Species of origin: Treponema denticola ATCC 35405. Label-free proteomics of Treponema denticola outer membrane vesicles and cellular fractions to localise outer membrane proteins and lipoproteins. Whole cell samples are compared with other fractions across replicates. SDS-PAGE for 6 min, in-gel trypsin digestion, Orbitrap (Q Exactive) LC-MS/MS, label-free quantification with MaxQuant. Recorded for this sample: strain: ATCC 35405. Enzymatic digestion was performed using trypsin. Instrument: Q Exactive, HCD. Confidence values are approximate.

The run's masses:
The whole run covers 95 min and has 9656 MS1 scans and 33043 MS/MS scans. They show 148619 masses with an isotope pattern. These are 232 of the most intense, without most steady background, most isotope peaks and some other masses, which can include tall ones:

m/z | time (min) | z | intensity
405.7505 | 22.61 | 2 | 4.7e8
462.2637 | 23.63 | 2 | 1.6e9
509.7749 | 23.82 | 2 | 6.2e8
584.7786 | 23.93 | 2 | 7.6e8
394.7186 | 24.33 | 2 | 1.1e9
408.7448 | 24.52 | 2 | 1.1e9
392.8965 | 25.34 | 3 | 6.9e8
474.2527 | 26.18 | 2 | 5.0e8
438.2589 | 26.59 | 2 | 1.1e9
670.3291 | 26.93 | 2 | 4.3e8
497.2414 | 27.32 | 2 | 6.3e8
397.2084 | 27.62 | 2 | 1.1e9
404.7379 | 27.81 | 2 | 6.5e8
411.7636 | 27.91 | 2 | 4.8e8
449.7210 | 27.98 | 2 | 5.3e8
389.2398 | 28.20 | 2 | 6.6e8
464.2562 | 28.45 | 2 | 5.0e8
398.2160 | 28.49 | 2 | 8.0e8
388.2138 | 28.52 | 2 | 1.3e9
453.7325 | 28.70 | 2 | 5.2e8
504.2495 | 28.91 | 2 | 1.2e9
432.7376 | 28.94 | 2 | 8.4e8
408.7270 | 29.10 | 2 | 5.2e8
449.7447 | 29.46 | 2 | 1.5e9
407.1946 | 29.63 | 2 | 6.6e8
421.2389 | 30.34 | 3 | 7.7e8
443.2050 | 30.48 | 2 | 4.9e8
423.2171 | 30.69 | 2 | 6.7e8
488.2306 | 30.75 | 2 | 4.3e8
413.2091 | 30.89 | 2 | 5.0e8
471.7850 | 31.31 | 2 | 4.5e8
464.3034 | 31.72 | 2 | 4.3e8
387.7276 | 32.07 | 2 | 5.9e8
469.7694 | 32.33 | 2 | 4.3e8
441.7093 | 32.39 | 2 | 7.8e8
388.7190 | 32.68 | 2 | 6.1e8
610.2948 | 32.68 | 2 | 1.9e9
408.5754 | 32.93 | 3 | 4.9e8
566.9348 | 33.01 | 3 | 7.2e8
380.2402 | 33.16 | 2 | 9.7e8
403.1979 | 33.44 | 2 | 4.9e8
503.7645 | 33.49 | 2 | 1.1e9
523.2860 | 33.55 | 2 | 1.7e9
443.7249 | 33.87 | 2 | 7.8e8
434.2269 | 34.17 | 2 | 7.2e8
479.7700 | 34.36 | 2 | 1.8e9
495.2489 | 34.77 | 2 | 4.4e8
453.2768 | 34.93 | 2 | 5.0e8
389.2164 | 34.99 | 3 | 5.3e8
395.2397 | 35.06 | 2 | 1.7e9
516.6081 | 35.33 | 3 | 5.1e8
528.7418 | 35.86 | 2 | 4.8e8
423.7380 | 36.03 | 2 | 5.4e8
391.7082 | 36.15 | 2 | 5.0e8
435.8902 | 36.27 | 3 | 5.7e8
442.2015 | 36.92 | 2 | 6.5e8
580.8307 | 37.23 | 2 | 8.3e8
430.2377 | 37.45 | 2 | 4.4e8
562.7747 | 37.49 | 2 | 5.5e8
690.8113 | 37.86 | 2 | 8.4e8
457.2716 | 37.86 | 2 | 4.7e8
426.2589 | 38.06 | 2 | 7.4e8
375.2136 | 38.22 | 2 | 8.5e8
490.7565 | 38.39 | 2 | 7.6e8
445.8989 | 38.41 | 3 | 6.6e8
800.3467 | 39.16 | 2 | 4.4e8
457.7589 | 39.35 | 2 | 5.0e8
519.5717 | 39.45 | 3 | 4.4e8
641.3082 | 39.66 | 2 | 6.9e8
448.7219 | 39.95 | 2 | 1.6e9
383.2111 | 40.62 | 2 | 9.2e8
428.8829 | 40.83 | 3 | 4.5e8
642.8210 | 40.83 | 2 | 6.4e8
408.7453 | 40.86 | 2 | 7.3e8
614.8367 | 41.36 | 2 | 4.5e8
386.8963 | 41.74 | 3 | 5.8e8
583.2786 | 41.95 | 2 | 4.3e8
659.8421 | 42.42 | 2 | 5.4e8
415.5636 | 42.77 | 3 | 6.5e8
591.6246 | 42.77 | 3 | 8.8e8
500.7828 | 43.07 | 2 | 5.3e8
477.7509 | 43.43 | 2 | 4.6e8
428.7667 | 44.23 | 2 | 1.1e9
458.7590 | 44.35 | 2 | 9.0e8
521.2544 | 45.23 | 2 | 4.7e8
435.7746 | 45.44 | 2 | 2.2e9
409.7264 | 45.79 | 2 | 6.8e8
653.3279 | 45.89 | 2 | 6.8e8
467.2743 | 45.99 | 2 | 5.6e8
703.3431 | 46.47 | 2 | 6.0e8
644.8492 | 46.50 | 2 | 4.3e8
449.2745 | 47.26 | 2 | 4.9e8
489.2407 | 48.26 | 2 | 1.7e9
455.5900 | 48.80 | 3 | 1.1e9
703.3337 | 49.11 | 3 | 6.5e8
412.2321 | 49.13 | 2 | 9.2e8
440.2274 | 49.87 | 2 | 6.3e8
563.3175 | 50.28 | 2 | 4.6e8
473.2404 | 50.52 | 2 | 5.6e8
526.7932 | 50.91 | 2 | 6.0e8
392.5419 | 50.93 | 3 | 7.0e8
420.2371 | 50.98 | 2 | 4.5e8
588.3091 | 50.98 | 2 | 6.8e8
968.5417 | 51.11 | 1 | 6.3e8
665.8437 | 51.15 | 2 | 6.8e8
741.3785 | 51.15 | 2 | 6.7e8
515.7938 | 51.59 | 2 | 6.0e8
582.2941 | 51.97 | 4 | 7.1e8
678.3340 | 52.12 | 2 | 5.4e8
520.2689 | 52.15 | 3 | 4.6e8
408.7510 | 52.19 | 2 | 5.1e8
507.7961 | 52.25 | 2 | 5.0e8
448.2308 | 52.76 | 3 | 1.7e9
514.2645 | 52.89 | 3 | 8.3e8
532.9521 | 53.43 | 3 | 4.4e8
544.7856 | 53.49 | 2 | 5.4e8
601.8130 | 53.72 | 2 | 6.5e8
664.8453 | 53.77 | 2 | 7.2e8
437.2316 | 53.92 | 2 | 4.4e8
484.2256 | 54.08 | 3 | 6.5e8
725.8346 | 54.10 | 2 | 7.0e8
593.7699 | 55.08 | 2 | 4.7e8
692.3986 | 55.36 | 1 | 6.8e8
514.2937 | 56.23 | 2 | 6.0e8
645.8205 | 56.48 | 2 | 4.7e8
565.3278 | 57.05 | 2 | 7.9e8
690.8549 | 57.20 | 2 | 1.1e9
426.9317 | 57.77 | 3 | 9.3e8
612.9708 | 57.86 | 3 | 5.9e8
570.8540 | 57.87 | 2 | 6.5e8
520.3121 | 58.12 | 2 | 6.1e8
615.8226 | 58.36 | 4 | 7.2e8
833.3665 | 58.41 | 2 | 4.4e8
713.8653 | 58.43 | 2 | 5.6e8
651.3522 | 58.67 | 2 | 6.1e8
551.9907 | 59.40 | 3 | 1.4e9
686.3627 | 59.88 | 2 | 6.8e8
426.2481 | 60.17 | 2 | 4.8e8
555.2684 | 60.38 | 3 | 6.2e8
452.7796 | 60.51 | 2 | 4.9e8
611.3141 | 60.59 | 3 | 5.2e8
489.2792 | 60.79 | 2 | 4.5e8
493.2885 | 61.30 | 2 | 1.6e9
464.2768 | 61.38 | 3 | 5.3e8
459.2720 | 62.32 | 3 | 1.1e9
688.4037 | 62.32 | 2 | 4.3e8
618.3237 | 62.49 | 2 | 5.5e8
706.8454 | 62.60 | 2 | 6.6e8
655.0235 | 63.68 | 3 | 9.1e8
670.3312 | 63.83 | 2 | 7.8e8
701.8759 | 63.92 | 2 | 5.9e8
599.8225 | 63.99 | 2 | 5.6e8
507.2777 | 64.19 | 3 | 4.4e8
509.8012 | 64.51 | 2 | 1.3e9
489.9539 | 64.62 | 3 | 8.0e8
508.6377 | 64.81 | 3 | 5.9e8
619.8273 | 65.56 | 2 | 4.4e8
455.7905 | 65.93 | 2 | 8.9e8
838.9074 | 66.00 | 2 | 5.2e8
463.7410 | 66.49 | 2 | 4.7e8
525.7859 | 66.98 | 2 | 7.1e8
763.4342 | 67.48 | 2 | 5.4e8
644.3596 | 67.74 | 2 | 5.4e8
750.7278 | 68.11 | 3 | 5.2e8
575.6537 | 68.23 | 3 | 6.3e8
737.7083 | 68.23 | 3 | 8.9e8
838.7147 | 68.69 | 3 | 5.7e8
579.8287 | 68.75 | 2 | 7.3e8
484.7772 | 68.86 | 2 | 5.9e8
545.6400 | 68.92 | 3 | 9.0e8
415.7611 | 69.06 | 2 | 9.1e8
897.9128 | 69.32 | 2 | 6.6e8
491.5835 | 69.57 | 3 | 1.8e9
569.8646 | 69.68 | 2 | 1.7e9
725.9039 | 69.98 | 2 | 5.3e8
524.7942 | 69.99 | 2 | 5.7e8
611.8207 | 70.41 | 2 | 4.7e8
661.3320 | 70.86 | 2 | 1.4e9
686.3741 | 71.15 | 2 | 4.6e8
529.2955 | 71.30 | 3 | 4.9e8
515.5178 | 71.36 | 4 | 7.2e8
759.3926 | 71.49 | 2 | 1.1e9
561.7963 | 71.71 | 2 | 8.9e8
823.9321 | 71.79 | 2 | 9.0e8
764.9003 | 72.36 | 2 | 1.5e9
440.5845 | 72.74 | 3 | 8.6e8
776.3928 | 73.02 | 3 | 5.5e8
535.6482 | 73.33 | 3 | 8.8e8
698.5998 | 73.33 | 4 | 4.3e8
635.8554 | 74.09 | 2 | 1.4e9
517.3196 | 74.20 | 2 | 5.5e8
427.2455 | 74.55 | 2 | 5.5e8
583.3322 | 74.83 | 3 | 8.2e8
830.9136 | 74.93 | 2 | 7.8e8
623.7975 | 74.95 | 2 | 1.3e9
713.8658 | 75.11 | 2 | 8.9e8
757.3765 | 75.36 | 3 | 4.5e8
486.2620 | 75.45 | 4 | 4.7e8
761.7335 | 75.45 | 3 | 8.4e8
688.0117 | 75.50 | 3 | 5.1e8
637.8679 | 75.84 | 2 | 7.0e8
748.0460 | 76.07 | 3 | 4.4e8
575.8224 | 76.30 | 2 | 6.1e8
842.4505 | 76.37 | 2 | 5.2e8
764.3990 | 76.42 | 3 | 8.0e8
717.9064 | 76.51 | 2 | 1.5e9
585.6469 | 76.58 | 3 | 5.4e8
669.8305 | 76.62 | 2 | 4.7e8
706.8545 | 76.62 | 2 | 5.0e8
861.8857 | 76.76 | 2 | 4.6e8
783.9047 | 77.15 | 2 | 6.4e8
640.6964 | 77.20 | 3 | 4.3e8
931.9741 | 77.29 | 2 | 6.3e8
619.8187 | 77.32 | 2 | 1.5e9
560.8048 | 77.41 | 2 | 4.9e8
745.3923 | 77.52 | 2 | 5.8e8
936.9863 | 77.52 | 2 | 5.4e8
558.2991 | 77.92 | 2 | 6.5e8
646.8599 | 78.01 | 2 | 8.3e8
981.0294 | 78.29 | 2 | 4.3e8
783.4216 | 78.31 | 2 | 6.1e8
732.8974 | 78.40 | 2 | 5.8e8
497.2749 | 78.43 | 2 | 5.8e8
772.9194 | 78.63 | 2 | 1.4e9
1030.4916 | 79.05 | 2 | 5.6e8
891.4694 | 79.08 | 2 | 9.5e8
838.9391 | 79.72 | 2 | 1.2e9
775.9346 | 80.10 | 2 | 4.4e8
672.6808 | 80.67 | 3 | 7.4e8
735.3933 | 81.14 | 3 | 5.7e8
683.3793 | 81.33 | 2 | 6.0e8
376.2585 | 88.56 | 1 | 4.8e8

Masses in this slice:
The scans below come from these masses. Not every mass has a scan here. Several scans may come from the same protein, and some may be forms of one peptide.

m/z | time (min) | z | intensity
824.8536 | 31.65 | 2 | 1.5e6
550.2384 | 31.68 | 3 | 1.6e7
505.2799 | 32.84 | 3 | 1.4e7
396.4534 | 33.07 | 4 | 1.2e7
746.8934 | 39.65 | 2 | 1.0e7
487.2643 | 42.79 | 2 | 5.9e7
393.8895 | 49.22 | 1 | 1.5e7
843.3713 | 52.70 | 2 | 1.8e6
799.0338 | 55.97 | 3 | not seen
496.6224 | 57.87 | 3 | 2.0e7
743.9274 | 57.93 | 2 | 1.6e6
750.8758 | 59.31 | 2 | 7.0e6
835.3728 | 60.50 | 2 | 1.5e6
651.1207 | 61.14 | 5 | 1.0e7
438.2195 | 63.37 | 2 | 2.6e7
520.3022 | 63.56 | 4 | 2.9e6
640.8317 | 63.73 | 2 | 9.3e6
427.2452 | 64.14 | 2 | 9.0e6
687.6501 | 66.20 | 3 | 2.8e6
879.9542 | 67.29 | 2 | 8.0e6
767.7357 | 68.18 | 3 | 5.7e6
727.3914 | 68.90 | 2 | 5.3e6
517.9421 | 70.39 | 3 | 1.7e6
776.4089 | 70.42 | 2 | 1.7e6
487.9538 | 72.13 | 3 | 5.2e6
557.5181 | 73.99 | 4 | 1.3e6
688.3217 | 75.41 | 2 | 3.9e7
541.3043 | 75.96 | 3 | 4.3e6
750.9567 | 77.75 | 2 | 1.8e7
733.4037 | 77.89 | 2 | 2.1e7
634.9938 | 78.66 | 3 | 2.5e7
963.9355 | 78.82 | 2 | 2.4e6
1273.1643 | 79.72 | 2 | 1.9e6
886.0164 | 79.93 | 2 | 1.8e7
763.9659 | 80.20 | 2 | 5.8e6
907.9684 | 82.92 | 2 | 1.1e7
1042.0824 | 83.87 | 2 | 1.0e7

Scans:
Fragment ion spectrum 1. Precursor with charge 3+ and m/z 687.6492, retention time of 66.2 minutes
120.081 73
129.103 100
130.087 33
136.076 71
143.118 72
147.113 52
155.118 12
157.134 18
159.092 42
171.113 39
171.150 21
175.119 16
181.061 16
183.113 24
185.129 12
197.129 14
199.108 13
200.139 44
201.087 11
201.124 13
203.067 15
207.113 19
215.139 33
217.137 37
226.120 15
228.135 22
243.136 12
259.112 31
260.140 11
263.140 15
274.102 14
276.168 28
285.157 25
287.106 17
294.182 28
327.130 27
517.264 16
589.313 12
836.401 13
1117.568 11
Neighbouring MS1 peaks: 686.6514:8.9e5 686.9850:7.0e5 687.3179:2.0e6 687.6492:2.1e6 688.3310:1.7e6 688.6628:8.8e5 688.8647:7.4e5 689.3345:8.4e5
Likeliest peptide: GLNISDAEDYEQGMKDFK as its M+1 isotope
Chance of being right: 60%
Runners-up: other [40%]
Protein: HD domain protein (TDE_2279, Q73KD9), if the peptide is right
Explained peaks:
* 120.081 = imm(F)
* 129.103 = y1-H2O
* 130.087 = y1-NH3
* 136.076 = imm(Y)
* 143.118 = a2
* 147.113 = y1
* 171.113 = b2
* 274.102 = internal SDA
* 285.157 = b3
* 294.182 = y2
* 836.401 = y7-NH3

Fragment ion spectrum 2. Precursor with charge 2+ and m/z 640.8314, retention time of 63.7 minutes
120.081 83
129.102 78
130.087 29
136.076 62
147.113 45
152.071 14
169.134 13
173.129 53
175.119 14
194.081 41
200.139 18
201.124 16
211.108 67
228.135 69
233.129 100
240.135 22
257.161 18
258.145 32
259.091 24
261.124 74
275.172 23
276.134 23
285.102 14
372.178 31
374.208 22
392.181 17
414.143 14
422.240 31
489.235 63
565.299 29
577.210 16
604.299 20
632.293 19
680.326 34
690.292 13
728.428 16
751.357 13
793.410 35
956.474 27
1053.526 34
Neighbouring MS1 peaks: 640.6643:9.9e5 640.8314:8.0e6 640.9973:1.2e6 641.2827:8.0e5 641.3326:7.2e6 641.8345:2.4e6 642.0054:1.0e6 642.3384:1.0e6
Likeliest peptide: VQPYLDE(me)FQK
Chance of being right: 90%
Explained peaks:
* 120.081 = imm(F)
* 129.102 = y1-H2O
* 130.087 = y1-NH3
* 136.076 = imm(Y)
* 147.113 = y1
* 200.139 = a2
* 211.108 = b2-NH3
* 228.135 = b2
* 233.129 = internal PY-CO
* 257.161 = y2-H2O
* 258.145 = y2-NH3
* 259.091 = internal DE(me)
* 261.124 = internal PY
* 275.172 = y2
* 276.134 = internal FQ
* 372.178 = internal LDE(me)
* 374.208 = internal PYL
* 392.181 = internal YLD
* 422.240 = y3
* 489.235 = internal PYLD
* 565.299 = y4
* 632.293 = internal PYLDE(me)
* 680.326 = y5
* 793.410 = y6
* 956.474 = y7
* 1053.526 = y8

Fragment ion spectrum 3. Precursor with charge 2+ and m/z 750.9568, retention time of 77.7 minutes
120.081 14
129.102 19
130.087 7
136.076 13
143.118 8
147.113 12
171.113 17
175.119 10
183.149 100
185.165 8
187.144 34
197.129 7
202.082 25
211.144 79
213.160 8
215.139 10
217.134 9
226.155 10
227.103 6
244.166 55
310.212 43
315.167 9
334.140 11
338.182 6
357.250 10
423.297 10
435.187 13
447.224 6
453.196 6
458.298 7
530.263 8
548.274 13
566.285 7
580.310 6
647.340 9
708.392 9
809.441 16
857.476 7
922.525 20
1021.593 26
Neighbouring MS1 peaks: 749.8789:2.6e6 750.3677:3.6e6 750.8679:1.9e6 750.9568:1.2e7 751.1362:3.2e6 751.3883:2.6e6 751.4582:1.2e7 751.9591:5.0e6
Likeliest peptide: LGVPIVITSYTLPK
Chance of being right: 99%
Protein: HD domain protein (TDE_2279, Q73KD9)
Explained peaks:
* 129.102 = y1-H2O
* 130.087 = y1-NH3
* 136.076 = imm(Y)
* 143.118 = a2
* 147.113 = y1
* 171.113 = b2
* 226.155 = y2-H2O
* 244.166 = y2
* 310.212 = internal VPI
* 357.250 = y3
* 423.297 = internal PIVI
* 453.196 = internal TSYT
* 458.298 = y4
* 708.392 = y6
* 809.441 = y7
* 922.525 = y8
* 1021.593 = y9

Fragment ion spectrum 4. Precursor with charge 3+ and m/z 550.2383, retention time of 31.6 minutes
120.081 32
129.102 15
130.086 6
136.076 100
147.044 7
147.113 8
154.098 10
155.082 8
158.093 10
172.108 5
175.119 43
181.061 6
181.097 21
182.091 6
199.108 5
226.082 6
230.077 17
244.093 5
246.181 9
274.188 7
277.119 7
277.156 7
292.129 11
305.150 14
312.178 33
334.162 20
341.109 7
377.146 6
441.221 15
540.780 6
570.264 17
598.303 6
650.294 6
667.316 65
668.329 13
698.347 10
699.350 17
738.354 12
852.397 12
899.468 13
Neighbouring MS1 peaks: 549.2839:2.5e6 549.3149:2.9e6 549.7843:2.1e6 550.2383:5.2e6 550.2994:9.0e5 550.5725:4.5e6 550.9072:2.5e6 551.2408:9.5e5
Likeliest peptide: YQDNFENAPEEHR
Chance of being right: 99%
Protein: HD domain protein (TDE_2279, Q73KD9)
Explained peaks:
* 120.081 = imm(F)
* 136.076 = imm(Y)
* 158.093 = y1-NH3
* 175.119 = y1
* 230.077 = internal DN
* 244.093 = internal QD
* 277.119 = y4-NH3^2+
* 292.129 = b2
* 312.178 = y2
* 334.162 = y5^2+
* 377.146 = internal DNF
* 441.221 = y3
* 570.264 = y4
* 650.294 = y5-NH3
* 667.316 = y5
* 738.354 = y6
* 852.397 = y7

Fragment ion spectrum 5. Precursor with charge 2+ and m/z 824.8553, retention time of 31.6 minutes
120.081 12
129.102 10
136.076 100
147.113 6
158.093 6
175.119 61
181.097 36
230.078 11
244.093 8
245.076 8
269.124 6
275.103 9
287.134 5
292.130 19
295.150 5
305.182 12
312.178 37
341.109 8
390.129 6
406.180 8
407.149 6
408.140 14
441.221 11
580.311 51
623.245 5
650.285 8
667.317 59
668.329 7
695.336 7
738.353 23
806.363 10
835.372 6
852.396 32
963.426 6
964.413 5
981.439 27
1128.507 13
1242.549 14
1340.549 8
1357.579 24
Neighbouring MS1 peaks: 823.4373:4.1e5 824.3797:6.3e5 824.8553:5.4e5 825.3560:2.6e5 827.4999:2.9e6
Same neutral mass as scan 4, at another charge and at about the same time. The peaks in common include that scan's b2, y1, y2, y3, y5, y6 and y7.
Likeliest peptide: YQDNFENAPEEHR
Chance of being right: 99%
Protein: HD domain protein (TDE_2279, Q73KD9)
Explained peaks:
* 120.081 = imm(F)
* 136.076 = imm(Y)
* 158.093 = y1-NH3
* 175.119 = y1
* 230.078 = internal DN
* 244.093 = internal QD
* 275.103 = b2-NH3
* 292.130 = b2
* 295.150 = y2-NH3
* 312.178 = y2
* 390.129 = b3-NH3
* 441.221 = y3
* 650.285 = y5-NH3
* 667.317 = y5
* 738.353 = y6
* 835.372 = y7-NH3
* 852.396 = y7
* 963.426 = y8-H2O
* 964.413 = y8-NH3
* 981.439 = y8
* 1128.507 = y9
* 1242.549 = y10
* 1340.549 = y11-NH3
* 1357.579 = y11

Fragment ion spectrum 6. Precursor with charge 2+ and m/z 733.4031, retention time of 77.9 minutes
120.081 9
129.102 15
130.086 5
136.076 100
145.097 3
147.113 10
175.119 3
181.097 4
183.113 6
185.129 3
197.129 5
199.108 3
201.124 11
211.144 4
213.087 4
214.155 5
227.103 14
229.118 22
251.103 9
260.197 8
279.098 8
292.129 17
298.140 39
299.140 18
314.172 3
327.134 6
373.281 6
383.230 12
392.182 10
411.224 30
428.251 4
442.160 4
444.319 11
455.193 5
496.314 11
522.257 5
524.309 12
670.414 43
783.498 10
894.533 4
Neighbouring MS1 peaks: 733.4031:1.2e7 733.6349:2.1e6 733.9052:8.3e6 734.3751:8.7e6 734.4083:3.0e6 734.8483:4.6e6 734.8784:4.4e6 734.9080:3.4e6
Likeliest peptide: IDYYQIPEALLK
Chance of being right: 99%
Protein: HD domain protein (TDE_2279, Q73KD9)
Explained peaks:
* 129.102 = y1-H2O
* 130.086 = y1-NH3
* 136.076 = imm(Y)
* 147.113 = y1
* 185.129 = internal AL
* 199.108 = internal PE-CO
* 201.124 = a2
* 211.144 = internal IP
* 227.103 = internal PE
* 229.118 = b2
* 251.103 = internal DY-CO
* 260.197 = y2
* 279.098 = internal DY
* 292.129 = internal YQ
* 298.140 = internal PEA
* 299.140 = internal YY-CO
* 314.172 = internal EAL
* 327.134 = internal YY
* 373.281 = y3
* 392.182 = b3
* 411.224 = internal IPEA
* 442.160 = internal DYY
* 444.319 = y4
* 455.193 = internal YYQ
* 524.309 = internal PEALL
* 670.414 = y6
* 783.498 = y7
* 894.533 = y8-NH3

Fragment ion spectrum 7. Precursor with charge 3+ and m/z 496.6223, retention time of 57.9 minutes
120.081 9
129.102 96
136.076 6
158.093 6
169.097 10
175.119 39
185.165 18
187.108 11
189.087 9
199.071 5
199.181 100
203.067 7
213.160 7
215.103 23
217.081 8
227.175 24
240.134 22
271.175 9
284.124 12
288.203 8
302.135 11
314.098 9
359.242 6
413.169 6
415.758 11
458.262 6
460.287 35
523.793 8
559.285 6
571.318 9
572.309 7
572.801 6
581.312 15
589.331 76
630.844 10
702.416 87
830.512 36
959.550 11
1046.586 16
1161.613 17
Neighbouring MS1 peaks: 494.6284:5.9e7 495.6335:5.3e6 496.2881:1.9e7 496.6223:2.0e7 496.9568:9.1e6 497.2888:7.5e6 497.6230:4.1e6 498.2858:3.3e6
Likeliest peptide: IIVDSEKIETAIR as its M+1 isotope
Chance of being right: 99%
Protein: HD domain protein (TDE_2279, Q73KD9)
Explained peaks:
* 158.093 = y1-NH3
* 175.119 = y1
* 185.165 = internal IV-CO
* 187.108 = internal VD-CO
* 189.087 = internal SE-CO
* 199.071 = internal SE-H2O
* 199.181 = a2
* 203.067 = internal DS
* 213.160 = internal IV
* 215.103 = internal VD
* 217.081 = internal SE
* 227.175 = b2
* 271.175 = y2-NH3
* 284.124 = internal VDS-H2O
* 288.203 = y2
* 302.135 = internal VDS
* 359.242 = y3
* 415.758 = y7^2+
* 458.262 = internal SEKI
* 460.287 = y4
* 523.793 = y9^2+
* 571.318 = y5-H2O
* 572.309 = y5-NH3
* 572.801 = y10-NH3^2+
* 581.312 = y10^2+
* 589.331 = y5
* 630.844 = y11^2+
* 702.416 = y6
* 830.512 = y7
* 959.550 = y8
* 1046.586 = y9
* 1161.613 = y10

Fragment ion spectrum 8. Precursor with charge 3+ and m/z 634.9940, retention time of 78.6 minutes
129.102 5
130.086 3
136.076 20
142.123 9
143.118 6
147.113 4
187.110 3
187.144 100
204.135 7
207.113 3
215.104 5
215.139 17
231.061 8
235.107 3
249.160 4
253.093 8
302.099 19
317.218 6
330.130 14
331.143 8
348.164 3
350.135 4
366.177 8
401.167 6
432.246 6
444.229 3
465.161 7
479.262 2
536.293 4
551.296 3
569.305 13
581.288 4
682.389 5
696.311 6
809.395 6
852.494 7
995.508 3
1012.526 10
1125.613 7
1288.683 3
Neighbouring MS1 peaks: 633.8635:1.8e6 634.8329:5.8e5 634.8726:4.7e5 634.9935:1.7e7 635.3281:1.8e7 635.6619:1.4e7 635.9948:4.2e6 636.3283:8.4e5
Likeliest peptide: TIVDDAYIC(cam)GLLHDLGK
Chance of being right: 99%
Protein: HD domain protein (TDE_2279, Q73KD9)
Explained peaks:
* 129.102 = y1-H2O
* 130.086 = y1-NH3
* 136.076 = imm(Y)
* 147.113 = y1
* 187.110 = y2-NH3
* 187.144 = a2
* 204.135 = y2
* 207.113 = internal AY-CO
* 215.104 = internal VD
* 215.139 = b2
* 231.061 = internal DD
* 235.107 = internal AY
* 253.093 = internal HD
* 302.099 = internal DDA
* 317.218 = y3
* 330.130 = internal VDD
* 331.143 = internal IC(cam)G
* 350.135 = internal DAY
* 366.177 = internal LHD
* 401.167 = internal VDDA
* 432.246 = y4
* 444.229 = internal IC(cam)GL
* 465.161 = internal DDAY
* 479.262 = internal LLHD
* 551.296 = y5-H2O
* 569.305 = y5
* 682.389 = y6
* 852.494 = y8
* 995.508 = y9-NH3
* 1012.526 = y9
* 1125.613 = y10
* 1288.683 = y11

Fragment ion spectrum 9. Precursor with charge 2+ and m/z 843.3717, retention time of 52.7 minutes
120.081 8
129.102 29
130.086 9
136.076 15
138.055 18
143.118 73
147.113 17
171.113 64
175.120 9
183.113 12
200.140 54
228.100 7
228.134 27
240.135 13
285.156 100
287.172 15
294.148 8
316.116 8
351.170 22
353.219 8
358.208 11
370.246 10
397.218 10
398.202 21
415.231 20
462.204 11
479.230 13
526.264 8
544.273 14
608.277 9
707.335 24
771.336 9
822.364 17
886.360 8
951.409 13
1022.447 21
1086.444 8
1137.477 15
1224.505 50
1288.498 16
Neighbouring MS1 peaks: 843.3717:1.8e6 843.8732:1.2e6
Likeliest peptide: GLNISDAEDYEQGM(ox)K
Chance of being right: 99%
Protein: HD domain protein (TDE_2279, Q73KD9)
Explained peaks:
* 129.102 = y1-H2O
* 130.086 = y1-NH3
* 136.076 = imm(Y)
* 143.118 = a2
* 147.113 = y1
* 171.113 = b2
* 200.140 = internal LN-CO
* 228.134 = internal LN
* 285.156 = b3
* 287.172 = y3-CH4SO
* 294.148 = y2
* 316.116 = internal DAE
* 351.170 = y3
* 415.231 = y4-CH4SO
* 462.204 = y4-NH3
* 479.230 = y4
* 544.273 = y5-CH4SO
* 608.277 = y5
* 707.335 = y6-CH4SO
* 771.336 = y6
* 822.364 = y7-CH4SO
* 886.360 = y7
* 951.409 = y8-CH4SO
* 1022.447 = y9-CH4SO
* 1086.444 = y9
* 1137.477 = y10-CH4SO
* 1224.505 = y11-CH4SO
* 1288.498 = y11

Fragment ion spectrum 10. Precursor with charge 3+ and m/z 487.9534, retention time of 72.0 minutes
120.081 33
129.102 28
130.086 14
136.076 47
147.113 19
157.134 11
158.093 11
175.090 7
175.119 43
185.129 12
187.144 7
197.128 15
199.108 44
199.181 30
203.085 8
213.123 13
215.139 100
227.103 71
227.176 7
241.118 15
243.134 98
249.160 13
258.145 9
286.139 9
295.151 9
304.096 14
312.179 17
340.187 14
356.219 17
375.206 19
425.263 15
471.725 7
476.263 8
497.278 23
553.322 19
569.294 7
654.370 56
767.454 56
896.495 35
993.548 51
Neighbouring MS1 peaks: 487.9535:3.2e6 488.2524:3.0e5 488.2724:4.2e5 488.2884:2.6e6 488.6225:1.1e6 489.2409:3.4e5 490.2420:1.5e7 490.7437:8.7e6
Likeliest peptide: LEIIPEITQIHR
Chance of being right: 99%
Protein: Sigma factor regulatory protein, putative (TDE_0630, Q73Q14)
Explained peaks:
* 158.093 = y1-NH3
* 175.119 = y1
* 199.108 = internal PE-CO
* 199.181 = internal II-CO
* 215.139 = a2
* 227.103 = internal PE
* 227.176 = internal II
* 243.134 = b2
* 295.151 = y2-NH3
* 312.179 = y2
* 340.187 = internal IPE
* 356.219 = b3
* 425.263 = y3
* 497.278 = y8^2+
* 553.322 = y4
* 569.294 = internal PEITQ
* 654.370 = y5
* 767.454 = y6
* 896.495 = y7
* 993.548 = y8

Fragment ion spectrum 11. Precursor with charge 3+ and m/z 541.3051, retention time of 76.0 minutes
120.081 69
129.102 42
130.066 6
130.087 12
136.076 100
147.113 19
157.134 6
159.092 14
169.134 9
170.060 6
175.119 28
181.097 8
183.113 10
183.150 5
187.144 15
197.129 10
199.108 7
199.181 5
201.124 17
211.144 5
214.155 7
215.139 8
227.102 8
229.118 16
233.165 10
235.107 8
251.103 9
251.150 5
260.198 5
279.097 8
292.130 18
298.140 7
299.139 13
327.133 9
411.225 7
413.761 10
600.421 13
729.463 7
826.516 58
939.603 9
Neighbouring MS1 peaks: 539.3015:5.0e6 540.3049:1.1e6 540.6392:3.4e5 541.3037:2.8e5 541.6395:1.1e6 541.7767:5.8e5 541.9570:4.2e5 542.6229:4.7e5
Against scan 6, this peptide measures about 156.10 Da heavier. Shared peaks include that scan's b2. Moved by the same mass: scan 6's y4 to 600.421 (y5 here), y6 to 826.516 (y7 here), y7 to 939.603 (y8 here).
Likeliest peptide: IDYYQIPEALLKR
Chance of being right: 99%
Protein: HD domain protein (TDE_2279, Q73KD9)
Explained peaks:
* 136.076 = imm(Y)
* 175.119 = y1
* 183.150 = internal IP-CO
* 199.108 = internal PE-CO
* 201.124 = a2
* 211.144 = internal IP
* 227.102 = internal PE
* 229.118 = b2
* 251.103 = internal DY-CO
* 279.097 = internal DY
* 292.130 = internal YQ
* 298.140 = internal PEA
* 299.139 = internal YY-CO
* 327.133 = internal YY
* 411.225 = internal IPEA
* 413.761 = y7^2+
* 600.421 = y5
* 729.463 = y6
* 826.516 = y7
* 939.603 = y8

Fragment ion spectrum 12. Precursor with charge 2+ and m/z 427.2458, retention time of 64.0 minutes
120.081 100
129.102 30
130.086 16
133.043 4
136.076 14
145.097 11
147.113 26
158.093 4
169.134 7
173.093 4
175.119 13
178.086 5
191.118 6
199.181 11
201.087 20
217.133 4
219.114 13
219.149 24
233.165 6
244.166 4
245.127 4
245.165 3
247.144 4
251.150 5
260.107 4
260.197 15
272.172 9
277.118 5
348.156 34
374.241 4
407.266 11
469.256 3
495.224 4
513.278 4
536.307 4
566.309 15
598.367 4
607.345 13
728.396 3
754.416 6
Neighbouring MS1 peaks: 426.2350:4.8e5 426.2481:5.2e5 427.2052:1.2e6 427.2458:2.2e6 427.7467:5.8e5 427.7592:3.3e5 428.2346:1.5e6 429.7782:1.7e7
Likeliest peptide: VFAEFLK
Chance of being right: 99%
Protein: Sigma factor regulatory protein, putative (TDE_0630, Q73Q14)
Explained peaks:
* 120.081 = imm(F)
* 129.102 = y1-H2O
* 130.086 = y1-NH3
* 147.113 = y1
* 173.093 = internal AE-CO
* 191.118 = internal FA-CO
* 201.087 = internal AE
* 219.114 = internal FA
* 219.149 = a2
* 247.144 = b2
* 260.197 = y2
* 277.118 = internal EF
* 348.156 = internal FAE
* 407.266 = y3
* 495.224 = internal FAEF
* 536.307 = y4
* 607.345 = y5
* 754.416 = y6

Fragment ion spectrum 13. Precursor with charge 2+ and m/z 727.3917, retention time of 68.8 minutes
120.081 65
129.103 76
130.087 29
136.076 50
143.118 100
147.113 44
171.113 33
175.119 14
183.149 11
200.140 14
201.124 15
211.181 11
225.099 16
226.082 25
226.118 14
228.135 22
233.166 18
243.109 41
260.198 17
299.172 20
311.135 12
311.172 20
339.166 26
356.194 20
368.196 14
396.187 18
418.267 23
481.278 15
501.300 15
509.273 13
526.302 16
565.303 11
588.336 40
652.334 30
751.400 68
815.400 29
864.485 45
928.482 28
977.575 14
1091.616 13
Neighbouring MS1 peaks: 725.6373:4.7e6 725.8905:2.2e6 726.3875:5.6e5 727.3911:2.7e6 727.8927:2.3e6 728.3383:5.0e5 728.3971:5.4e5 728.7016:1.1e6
Likeliest peptide: GIQNLLYSM(ox)GTIK
Chance of being right: 99%
Protein: HD domain protein (TDE_2279, Q73KD9)
Explained peaks:
* 129.103 = y1-H2O
* 130.087 = y1-NH3
* 136.076 = imm(Y)
* 143.118 = a2
* 147.113 = y1
* 171.113 = b2
* 200.140 = internal NL-CO
* 228.135 = internal NL
* 243.109 = internal QN
* 260.198 = y2
* 299.172 = b3
* 356.194 = internal IQN
* 396.187 = b4-NH3
* 418.267 = y4
* 501.300 = y5-CH4SO
* 509.273 = b5-NH3
* 526.302 = b5
* 565.303 = y5
* 588.336 = y6-CH4SO
* 652.334 = y6
* 751.400 = y7-CH4SO
* 815.400 = y7
* 864.485 = y8-CH4SO
* 928.482 = y8
* 977.575 = y9-CH4SO
* 1091.616 = y10-CH4SO

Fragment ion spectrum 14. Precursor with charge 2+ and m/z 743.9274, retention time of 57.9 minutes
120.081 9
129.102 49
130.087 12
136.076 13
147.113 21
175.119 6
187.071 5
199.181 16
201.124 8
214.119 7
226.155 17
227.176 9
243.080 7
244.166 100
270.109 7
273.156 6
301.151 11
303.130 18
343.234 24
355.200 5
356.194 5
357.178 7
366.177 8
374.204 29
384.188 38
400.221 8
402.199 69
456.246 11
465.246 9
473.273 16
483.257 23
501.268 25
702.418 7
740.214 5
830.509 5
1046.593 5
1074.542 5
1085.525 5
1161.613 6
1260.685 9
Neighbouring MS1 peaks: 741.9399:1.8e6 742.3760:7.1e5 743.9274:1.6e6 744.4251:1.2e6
Likeliest peptide: IIVDSEKIETAIR
Chance of being right: 90%
Protein: HD domain protein (TDE_2279, Q73KD9)
Explained peaks:
* 175.119 = y1
* 199.181 = a2
* 227.176 = b2
* 702.418 = y6
* 830.509 = y7
* 1046.593 = y9
* 1161.613 = y10
* 1260.685 = y11

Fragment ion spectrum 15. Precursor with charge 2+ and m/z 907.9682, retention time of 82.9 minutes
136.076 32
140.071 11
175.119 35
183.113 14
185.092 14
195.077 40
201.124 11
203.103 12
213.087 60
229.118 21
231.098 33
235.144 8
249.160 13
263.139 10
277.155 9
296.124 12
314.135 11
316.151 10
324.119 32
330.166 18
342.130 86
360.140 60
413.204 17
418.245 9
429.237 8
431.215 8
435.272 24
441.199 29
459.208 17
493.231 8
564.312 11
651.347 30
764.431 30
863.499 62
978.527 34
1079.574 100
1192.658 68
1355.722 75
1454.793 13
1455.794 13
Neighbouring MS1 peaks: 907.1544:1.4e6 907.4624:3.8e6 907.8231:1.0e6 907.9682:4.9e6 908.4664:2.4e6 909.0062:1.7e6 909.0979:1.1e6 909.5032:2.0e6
Likeliest peptide: ETEVYITDVISEFLR as its M+1 isotope
Chance of being right: 99%
Protein: HD domain protein (TDE_2279, Q73KD9)
Explained peaks:
* 136.076 = imm(Y)
* 175.119 = y1
* 183.113 = internal IS-H2O
* 201.124 = internal IS
* 203.103 = a2
* 213.087 = b2-H2O
* 229.118 = internal EV
* 231.098 = b2
* 235.144 = internal VY-CO
* 249.160 = internal YI-CO
* 263.139 = internal VY
* 277.155 = internal YI
* 316.151 = internal TDV
* 330.166 = internal TEV
* 342.130 = b3-H2O
* 360.140 = b3
* 418.245 = y3-NH3
* 429.237 = internal ITDV
* 431.215 = a4
* 435.272 = y3
* 441.199 = b4-H2O
* 459.208 = b4
* 493.231 = internal TEVY
* 564.312 = y4
* 651.347 = y5
* 764.431 = y6
* 863.499 = y7
* 978.527 = y8
* 1079.574 = y9
* 1192.658 = y10
* 1355.722 = y11
* 1454.793 = y12
* 1455.794 = y12 iso1

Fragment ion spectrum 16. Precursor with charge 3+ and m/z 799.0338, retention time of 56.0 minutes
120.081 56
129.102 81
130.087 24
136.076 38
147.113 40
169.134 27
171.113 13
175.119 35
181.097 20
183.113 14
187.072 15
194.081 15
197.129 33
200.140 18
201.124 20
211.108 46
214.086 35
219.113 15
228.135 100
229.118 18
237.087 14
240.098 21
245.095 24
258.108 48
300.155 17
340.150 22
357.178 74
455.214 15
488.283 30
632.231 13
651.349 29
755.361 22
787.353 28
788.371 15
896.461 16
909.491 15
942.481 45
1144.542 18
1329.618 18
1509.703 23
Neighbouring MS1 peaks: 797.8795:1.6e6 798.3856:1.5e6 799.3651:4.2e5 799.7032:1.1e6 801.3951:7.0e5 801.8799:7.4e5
Likeliest peptide: no reliable match

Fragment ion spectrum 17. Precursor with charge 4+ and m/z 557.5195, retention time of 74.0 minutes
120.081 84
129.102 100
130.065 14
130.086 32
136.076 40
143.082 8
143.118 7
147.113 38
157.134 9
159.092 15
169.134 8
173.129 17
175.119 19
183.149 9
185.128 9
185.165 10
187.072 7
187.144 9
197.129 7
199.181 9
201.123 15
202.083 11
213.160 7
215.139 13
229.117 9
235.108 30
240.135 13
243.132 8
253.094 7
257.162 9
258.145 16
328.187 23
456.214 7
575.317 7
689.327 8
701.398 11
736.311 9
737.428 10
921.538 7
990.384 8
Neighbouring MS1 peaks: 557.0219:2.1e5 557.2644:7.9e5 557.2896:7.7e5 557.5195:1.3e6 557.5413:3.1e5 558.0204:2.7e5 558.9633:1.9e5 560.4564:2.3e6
Likeliest peptide: DFKEDTISNMDHYLELQK as its M+1 isotope
Chance of being right: 60%
Runners-up: other [40%]
Protein: HD domain protein (TDE_2279, Q73KD9), if the peptide is right
Explained peaks:
* 120.081 = imm(F)
* 129.102 = y1-H2O
* 130.086 = y1-NH3
* 136.076 = imm(Y)
* 147.113 = y1
* 235.108 = a2
* 257.162 = y2-H2O
* 258.145 = y2-NH3
* 689.327 = y11^2+
* 736.311 = b6

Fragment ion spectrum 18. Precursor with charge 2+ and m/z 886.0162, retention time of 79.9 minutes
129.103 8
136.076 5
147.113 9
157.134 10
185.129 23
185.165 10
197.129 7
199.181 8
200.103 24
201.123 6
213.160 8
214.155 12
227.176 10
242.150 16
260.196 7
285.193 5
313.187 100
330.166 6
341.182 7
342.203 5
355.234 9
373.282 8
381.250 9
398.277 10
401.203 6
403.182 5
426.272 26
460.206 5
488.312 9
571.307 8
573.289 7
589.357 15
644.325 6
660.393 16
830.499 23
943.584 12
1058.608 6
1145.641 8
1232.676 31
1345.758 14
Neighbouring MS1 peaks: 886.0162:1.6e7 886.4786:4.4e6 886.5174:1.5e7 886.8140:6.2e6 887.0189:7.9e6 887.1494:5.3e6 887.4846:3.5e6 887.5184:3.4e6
Likeliest peptide: IAQLISSDIGLATDLLK
Chance of being right: 99%
Protein: HD domain protein (TDE_2279, Q73KD9)
Explained peaks:
* 129.103 = y1-H2O
* 147.113 = y1
* 157.134 = a2
* 185.129 = b2
* 199.181 = internal LI-CO
* 200.103 = internal AQ
* 201.123 = internal IS
* 214.155 = internal QL-CO
* 227.176 = internal LI
* 242.150 = internal QL
* 260.196 = y2
* 285.193 = a3
* 313.187 = b3
* 330.166 = internal TDL
* 342.203 = internal DLL
* 355.234 = internal QLI
* 373.282 = y3
* 398.277 = a4
* 401.203 = internal LATD
* 403.182 = internal ISSD
* 426.272 = b4
* 488.312 = y4
* 589.357 = y5
* 660.393 = y6
* 830.499 = y8
* 943.584 = y9
* 1058.608 = y10
* 1145.641 = y11
* 1232.676 = y12
* 1345.758 = y13

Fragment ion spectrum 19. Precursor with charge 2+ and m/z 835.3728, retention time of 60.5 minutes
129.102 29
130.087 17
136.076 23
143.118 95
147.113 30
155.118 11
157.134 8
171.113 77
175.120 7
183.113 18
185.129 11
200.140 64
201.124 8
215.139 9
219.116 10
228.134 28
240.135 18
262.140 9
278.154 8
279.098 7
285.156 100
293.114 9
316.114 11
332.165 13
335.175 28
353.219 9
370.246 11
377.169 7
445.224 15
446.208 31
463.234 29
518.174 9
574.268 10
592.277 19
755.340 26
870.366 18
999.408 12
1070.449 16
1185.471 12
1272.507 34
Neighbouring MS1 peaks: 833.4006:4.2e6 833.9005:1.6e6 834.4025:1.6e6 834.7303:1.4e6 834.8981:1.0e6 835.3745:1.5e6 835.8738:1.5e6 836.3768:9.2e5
Against scan 9, this peptide measures about 16.00 Da lighter. The peaks in common include scan 9's b2, b3 and y1. Moved by the same mass: that scan's y2 to 278.154, y3 to 335.175, y4 to 463.234, y5 to 592.277, y6 to 755.340.
Likeliest peptide: GLNISDAEDYEQGMK
Chance of being right: 99%
Protein: HD domain protein (TDE_2279, Q73KD9)
Explained peaks:
* 129.102 = y1-H2O
* 130.087 = y1-NH3
* 136.076 = imm(Y)
* 143.118 = a2
* 147.113 = y1
* 171.113 = b2
* 183.113 = internal IS-H2O
* 200.140 = internal LN-CO
* 201.124 = internal IS
* 228.134 = internal LN
* 278.154 = y2
* 279.098 = internal DY
* 285.156 = b3
* 293.114 = internal YE
* 316.114 = internal DAE
* 335.175 = y3
* 445.224 = y4-H2O
* 446.208 = y4-NH3
* 463.234 = y4
* 574.268 = y5-H2O
* 592.277 = y5
* 755.340 = y6
* 870.366 = y7
* 999.408 = y8
* 1070.449 = y9
* 1185.471 = y10
* 1272.507 = y11

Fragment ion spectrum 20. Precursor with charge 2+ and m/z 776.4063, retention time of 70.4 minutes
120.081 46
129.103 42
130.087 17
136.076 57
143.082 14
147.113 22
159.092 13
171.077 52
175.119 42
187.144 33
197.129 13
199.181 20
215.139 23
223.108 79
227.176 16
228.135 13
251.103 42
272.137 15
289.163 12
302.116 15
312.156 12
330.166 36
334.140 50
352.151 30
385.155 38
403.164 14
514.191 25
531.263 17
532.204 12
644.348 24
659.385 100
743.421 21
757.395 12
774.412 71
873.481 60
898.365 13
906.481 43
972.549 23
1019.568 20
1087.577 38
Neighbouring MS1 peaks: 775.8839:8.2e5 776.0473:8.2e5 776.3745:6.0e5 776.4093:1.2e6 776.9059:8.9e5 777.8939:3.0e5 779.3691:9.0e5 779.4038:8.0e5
Likeliest peptide: SYTIDVVDGVTLNR
Chance of being right: 99%
Protein: HD domain protein (TDE_2279, Q73KD9)
Explained peaks:
* 136.076 = imm(Y)
* 175.119 = y1
* 187.144 = internal TI-CO
* 197.129 = internal TI-H2O
* 215.139 = internal TI
* 223.108 = a2
* 228.135 = internal LN
* 251.103 = b2
* 272.137 = y2-NH3
* 289.163 = y2
* 312.156 = internal TID-H2O
* 330.166 = internal TID
* 334.140 = b3-H2O
* 352.151 = b3
* 659.385 = y6
* 774.412 = y7
* 873.481 = y8
* 972.549 = y9
* 1087.577 = y10

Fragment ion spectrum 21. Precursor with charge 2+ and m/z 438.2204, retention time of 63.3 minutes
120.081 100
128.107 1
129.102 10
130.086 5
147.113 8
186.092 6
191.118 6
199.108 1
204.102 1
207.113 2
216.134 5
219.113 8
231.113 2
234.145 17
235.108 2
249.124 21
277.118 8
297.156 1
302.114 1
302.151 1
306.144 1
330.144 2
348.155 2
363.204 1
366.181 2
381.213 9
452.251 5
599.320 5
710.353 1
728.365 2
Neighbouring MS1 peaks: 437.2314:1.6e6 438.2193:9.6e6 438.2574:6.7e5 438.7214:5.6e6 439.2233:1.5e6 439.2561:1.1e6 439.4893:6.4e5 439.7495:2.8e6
Likeliest peptide: FEFAFSK
Chance of being right: 99%
Protein: HD domain protein (TDE_2279, Q73KD9)
Explained peaks:
* 120.081 = imm(F)
* 129.102 = y1-H2O
* 130.086 = y1-NH3
* 147.113 = y1
* 191.118 = internal FA-CO
* 207.113 = internal FS-CO
* 216.134 = y2-H2O
* 219.113 = internal FA
* 234.145 = y2
* 235.108 = internal FS
* 249.124 = a2
* 277.118 = b2
* 306.144 = internal AFS
* 330.144 = internal EFA-H2O
* 348.155 = internal EFA
* 363.204 = y3-H2O
* 366.181 = internal FAF
* 381.213 = y3
* 452.251 = y4
* 599.320 = y5
* 710.353 = y6-H2O
* 728.365 = y6

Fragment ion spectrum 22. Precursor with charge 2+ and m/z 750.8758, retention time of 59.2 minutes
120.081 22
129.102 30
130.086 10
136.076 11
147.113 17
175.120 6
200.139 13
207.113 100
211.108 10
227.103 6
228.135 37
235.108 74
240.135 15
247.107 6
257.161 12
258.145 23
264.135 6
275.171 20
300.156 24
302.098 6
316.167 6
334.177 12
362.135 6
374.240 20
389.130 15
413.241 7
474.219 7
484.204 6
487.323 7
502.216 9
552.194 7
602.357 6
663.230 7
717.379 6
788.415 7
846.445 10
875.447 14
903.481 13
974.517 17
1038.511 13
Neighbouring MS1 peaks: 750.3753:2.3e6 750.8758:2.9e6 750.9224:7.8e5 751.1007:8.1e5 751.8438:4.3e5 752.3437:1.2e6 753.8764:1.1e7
Likeliest peptide: SFVQYSADDIVQK as its M+1 isotope
Chance of being right: 99%
Protein: Sigma factor regulatory protein, putative (TDE_0630, Q73Q14)
Explained peaks:
* 120.081 = imm(F)
* 129.102 = y1-H2O
* 130.086 = y1-NH3
* 136.076 = imm(Y)
* 147.113 = y1
* 200.139 = internal VQ-CO
* 207.113 = a2
* 228.135 = internal VQ
* 235.108 = b2
* 257.161 = y2-H2O
* 258.145 = y2-NH3
* 275.171 = y2
* 302.098 = internal ADD
* 316.167 = b3-H2O
* 334.177 = b3
* 374.240 = y3
* 389.130 = internal SADD
* 487.323 = y4
* 602.357 = y5
* 717.379 = y6
* 788.415 = y7
* 875.447 = y8
* 1038.511 = y9

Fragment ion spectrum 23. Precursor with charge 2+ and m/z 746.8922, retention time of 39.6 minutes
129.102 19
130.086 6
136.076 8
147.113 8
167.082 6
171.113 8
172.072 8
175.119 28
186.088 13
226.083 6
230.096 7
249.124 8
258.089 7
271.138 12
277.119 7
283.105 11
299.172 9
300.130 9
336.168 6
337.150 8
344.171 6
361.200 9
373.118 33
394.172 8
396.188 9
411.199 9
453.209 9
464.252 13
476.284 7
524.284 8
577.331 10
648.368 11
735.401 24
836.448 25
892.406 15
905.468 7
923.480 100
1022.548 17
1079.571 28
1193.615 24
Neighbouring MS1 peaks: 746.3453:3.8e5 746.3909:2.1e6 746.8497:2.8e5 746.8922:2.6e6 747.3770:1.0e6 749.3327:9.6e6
Likeliest peptide: unknown

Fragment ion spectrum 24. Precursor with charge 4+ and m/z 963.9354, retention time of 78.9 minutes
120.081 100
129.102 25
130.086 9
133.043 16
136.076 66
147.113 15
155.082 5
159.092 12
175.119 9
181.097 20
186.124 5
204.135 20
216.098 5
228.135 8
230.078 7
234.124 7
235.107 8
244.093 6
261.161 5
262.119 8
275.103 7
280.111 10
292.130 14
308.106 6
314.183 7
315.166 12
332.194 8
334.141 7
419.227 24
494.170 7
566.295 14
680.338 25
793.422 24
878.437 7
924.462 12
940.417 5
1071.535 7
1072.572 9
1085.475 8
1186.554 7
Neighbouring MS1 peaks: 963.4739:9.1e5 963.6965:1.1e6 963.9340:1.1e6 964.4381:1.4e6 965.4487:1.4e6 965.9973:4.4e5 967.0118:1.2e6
Likeliest peptide: YQDNFENAPEEHRELVESVC(cam)FADFMLNFSQGK as its M+2 isotope
Chance of being right: 80%
Runners-up: YQDNFEN(deam)APEEHRELVESVC(cam)FADFMLNFSQGK as its M+1 isotope [5%]; other [15%]
The extra dalton could be deamidation or an isotope peak.
Protein: HD domain protein (TDE_2279, Q73KD9)
Explained peaks (best match):
* 120.081 = imm(F)
* 129.102 = y1-H2O
* 130.086 = y1-NH3
* 133.043 = imm(C(cam))
* 136.076 = imm(Y)
* 147.113 = y1
* 186.124 = y2-H2O
* 204.135 = y2
* 216.098 = internal SQ
* 228.135 = internal LN
* 230.078 = internal DN
* 234.124 = internal NF-CO
* 235.107 = internal FS
* 244.093 = internal QD
* 262.119 = internal NF
* 275.103 = b2-NH3
* 280.111 = internal C(cam)F-CO
* 292.130 = b2
* 308.106 = internal C(cam)F
* 314.183 = y3-H2O
* 315.166 = y3-NH3
* 332.194 = y3
* 334.141 = internal FAD
* 419.227 = y4
* 494.170 = internal C(cam)FAD
* 566.295 = y5
* 680.338 = y6
* 793.422 = y7
* 924.462 = y8
* 940.417 = y16^2+
* 1071.535 = y9
* 1085.475 = b18-H2O^2+
* 1186.554 = y10

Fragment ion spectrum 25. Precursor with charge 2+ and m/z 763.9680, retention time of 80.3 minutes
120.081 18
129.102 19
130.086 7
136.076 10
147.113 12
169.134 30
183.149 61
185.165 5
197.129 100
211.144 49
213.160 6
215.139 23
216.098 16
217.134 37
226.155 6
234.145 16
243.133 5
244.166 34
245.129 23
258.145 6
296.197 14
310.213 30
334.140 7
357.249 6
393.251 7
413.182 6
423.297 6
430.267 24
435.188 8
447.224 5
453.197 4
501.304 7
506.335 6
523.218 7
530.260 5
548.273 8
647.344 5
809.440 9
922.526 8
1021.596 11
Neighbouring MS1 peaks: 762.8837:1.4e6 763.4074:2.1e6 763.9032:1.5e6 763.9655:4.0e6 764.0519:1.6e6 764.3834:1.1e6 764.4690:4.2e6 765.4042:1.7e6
Against scan 3, the neutral mass is about 26.02 Da heavier. The peaks in common include that scan's y1, y2, y3, y7, y8 and y9. Moved by the same mass: that scan's b2 to 197.129.
Likeliest peptide: (+26)-LGVPIVITSYTLPK
Chance of being right: 85%
Runners-up: other [15%]
Protein: HD domain protein (TDE_2279, Q73KD9)
Explained peaks:
* 129.102 = y1-H2O
* 130.086 = y1-NH3
* 136.076 = imm(Y)
* 147.113 = y1
* 169.134 = a2
* 197.129 = b2
* 226.155 = y2-H2O
* 244.166 = y2
* 296.197 = b3
* 310.213 = internal VPI
* 357.249 = y3
* 393.251 = b4
* 423.297 = internal PIVI
* 453.197 = internal TSYT
* 506.335 = b5
* 809.440 = y7
* 922.526 = y8
* 1021.596 = y9

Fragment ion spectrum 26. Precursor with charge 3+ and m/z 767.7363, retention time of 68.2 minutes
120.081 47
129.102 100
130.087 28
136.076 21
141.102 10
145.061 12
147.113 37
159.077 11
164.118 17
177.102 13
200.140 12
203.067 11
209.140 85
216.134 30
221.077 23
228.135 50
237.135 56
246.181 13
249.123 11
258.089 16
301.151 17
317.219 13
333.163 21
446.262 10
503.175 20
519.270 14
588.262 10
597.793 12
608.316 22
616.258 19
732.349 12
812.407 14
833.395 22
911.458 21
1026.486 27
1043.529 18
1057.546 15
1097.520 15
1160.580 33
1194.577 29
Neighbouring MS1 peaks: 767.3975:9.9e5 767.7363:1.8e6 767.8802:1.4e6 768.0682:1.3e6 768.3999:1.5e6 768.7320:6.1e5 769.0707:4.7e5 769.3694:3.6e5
Likeliest peptide: HVNSVAFGLSKPC(cam)MNIVEAVK as its M+1 isotope
Chance of being right: 90%
Protein: HD domain protein (TDE_2279, Q73KD9)
Explained peaks:
* 120.081 = imm(F)
* 129.102 = y1-H2O
* 130.087 = y1-NH3
* 147.113 = y1
* 200.140 = internal NI-CO
* 209.140 = a2
* 216.134 = internal SK
* 228.135 = internal NI
* 237.135 = b2
* 246.181 = y2
* 258.089 = internal PC(cam)
* 301.151 = internal VNS
* 317.219 = y3
* 333.163 = b3-H2O
* 446.262 = y4
* 503.175 = internal PC(cam)MN
* 519.270 = b5-H2O
* 608.316 = b6
* 616.258 = internal PC(cam)MNI
* 812.407 = b8
* 1160.580 = y10

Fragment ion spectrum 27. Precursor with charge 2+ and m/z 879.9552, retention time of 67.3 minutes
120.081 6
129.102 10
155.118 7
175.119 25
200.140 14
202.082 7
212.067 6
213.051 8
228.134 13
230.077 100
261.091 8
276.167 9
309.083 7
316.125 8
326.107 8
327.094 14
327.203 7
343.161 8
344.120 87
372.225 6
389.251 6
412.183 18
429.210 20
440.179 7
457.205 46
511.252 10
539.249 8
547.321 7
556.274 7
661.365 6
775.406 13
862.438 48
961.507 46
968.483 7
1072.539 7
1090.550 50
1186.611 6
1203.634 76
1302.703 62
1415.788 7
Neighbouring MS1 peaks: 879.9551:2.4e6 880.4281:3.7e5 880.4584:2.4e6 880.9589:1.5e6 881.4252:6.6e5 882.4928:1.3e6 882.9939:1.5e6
Likeliest peptide: NDNIVLEVSNNSALTR
Chance of being right: 99%
Protein: HD domain protein (TDE_2279, Q73KD9)
Explained peaks:
* 175.119 = y1
* 200.140 = internal NI-CO
* 202.082 = a2
* 212.067 = b2-H2O
* 213.051 = b2-NH3
* 228.134 = internal NI
* 230.077 = b2
* 276.167 = y2
* 316.125 = a3
* 326.107 = b3-H2O
* 327.094 = b3-NH3
* 327.203 = internal NIV
* 343.161 = internal DNI
* 344.120 = b3
* 372.225 = y3-NH3
* 389.251 = y3
* 429.210 = a4
* 440.179 = b4-NH3
* 457.205 = b4
* 539.249 = b5-NH3
* 547.321 = y5
* 556.274 = b5
* 661.365 = y6
* 775.406 = y7
* 862.438 = y8
* 961.507 = y9
* 1072.539 = y10-H2O
* 1090.550 = y10
* 1186.611 = y11-NH3
* 1203.634 = y11
* 1302.703 = y12
* 1415.788 = y13

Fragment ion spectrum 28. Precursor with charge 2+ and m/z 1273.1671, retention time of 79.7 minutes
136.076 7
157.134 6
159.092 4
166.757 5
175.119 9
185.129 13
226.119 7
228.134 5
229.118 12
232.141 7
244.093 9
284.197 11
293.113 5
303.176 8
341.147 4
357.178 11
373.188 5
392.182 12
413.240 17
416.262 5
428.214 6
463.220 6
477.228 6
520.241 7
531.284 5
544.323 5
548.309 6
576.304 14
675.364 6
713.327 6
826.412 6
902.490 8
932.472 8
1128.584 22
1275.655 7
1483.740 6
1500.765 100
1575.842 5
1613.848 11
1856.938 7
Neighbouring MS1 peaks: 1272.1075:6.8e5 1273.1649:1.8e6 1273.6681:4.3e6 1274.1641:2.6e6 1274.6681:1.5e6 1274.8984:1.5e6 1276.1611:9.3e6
Likeliest peptide: AIVEYINEIPQFPENIMQIQR
Chance of being right: 99%
Protein: HD domain protein (TDE_2279, Q73KD9)
Explained peaks:
* 136.076 = imm(Y)
* 157.134 = a2
* 175.119 = y1
* 185.129 = b2
* 226.119 = internal PQ
* 228.134 = internal IN
* 229.118 = internal VE
* 244.093 = internal NE
* 284.197 = b3
* 293.113 = internal EY
* 303.176 = y2
* 341.147 = internal PEN
* 357.178 = internal INE
* 373.188 = internal PQF
* 392.182 = internal VEY
* 413.240 = b4
* 416.262 = y3
* 520.241 = internal EYIN
* 544.323 = y4
* 548.309 = a5
* 576.304 = b5
* 675.364 = y5
* 713.327 = internal PQFPEN
* 902.490 = y7
* 932.472 = b8
* 1128.584 = y9
* 1275.655 = y10
* 1483.740 = y12-NH3
* 1500.765 = y12
* 1613.848 = y13
* 1856.938 = y15

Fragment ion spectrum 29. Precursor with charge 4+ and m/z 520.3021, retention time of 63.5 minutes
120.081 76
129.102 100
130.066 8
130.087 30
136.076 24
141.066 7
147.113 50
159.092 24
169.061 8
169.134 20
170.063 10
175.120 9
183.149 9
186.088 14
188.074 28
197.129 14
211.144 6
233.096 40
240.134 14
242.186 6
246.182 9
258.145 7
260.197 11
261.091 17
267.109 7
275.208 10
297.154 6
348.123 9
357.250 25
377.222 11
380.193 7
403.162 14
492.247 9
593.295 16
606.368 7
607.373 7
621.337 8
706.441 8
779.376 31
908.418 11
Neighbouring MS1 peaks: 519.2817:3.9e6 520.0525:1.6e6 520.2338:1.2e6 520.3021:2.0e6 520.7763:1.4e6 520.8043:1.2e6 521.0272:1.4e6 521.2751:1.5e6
Likeliest peptide: not identified
Part of the spectrum fits: MEWTDMVK, charge 2, m/z 520.23; its peaks: y1 147.113, y2 246.182, b2 261.091, y3 377.222, y4 492.247, y5 593.295, y6 779.376, y7 908.418

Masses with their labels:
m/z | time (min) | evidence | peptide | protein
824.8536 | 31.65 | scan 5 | YQDNFENAPEEHR | HD domain protein (Q73KD9)
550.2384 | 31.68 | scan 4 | YQDNFENAPEEHR | HD domain protein (Q73KD9)
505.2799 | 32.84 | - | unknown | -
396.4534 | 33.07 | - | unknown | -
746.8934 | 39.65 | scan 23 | unknown | -
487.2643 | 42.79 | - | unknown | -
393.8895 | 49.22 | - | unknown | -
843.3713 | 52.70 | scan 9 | GLNISDAEDYEQGM(ox)K | HD domain protein (Q73KD9)
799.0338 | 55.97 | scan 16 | unknown | -
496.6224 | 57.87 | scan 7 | IIVDSEKIETAIR as its M+1 isotope | HD domain protein (Q73KD9)
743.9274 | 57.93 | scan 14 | IIVDSEKIETAIR | HD domain protein (Q73KD9)
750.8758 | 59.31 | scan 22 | SFVQYSADDIVQK as its M+1 isotope | Sigma factor regulatory protein, putative (Q73Q14)
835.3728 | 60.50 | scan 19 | GLNISDAEDYEQGMK | HD domain protein (Q73KD9)
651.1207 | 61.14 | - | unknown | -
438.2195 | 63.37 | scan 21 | FEFAFSK | HD domain protein (Q73KD9)
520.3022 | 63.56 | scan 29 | unknown | -
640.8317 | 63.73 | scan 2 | VQPYLDE(me)FQK | -
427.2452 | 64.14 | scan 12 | VFAEFLK | Sigma factor regulatory protein, putative (Q73Q14)
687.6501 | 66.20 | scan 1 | GLNISDAEDYEQGMKDFK as its M+1 isotope (uncertain) | HD domain protein (Q73KD9), if the peptide is right
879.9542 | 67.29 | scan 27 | NDNIVLEVSNNSALTR | HD domain protein (Q73KD9)
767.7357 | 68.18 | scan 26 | HVNSVAFGLSKPC(cam)MNIVEAVK as its M+1 isotope | HD domain protein (Q73KD9)
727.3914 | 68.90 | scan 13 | GIQNLLYSM(ox)GTIK | HD domain protein (Q73KD9)
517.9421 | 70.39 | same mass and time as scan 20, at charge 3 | SYTIDVVDGVTLNR | HD domain protein (Q73KD9)
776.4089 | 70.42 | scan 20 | SYTIDVVDGVTLNR | HD domain protein (Q73KD9)
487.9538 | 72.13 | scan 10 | LEIIPEITQIHR | Sigma factor regulatory protein, putative (Q73Q14)
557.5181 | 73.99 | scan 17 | DFKEDTISNMDHYLELQK as its M+1 isotope (uncertain) | HD domain protein (Q73KD9), if the peptide is right
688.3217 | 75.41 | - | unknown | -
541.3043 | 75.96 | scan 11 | IDYYQIPEALLKR | HD domain protein (Q73KD9)
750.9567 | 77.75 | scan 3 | LGVPIVITSYTLPK | HD domain protein (Q73KD9)
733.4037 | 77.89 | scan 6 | IDYYQIPEALLK | HD domain protein (Q73KD9)
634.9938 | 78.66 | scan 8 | TIVDDAYIC(cam)GLLHDLGK | HD domain protein (Q73KD9)
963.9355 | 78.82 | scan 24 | YQDNFENAPEEHRELVESVC(cam)FADFMLNFSQGK as its M+2 isotope (uncertain) | HD domain protein (Q73KD9)
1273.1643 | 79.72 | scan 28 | AIVEYINEIPQFPENIMQIQR | HD domain protein (Q73KD9)
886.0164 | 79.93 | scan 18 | IAQLISSDIGLATDLLK | HD domain protein (Q73KD9)
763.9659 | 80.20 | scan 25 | (+26)-LGVPIVITSYTLPK | HD domain protein (Q73KD9)
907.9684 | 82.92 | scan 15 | ETEVYITDVISEFLR as its M+1 isotope | HD domain protein (Q73KD9)
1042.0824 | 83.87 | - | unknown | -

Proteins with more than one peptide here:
- Scans 3, 4, 5, 6, 7, 8, 9, 11, 13, 14, 15, 18, 19, 20, 21, 24, 25, 26, 27 and 28: 16 peptides of HD domain protein (TDE_2279, Q73KD9). These scans cover residues 10-51, 87-101, 133-148, 201-214, 233-253, 265-302, 308-320, 354-370, 430-474 and 490-496 of its 496 residues. Scans 1 and 17 may belong here too.
- Scans 10, 12 and 22: 3 peptides of Sigma factor regulatory protein, putative (TDE_0630, Q73Q14). These scans cover residues 51-62, 100-106 and 444-456 of its 483 residues.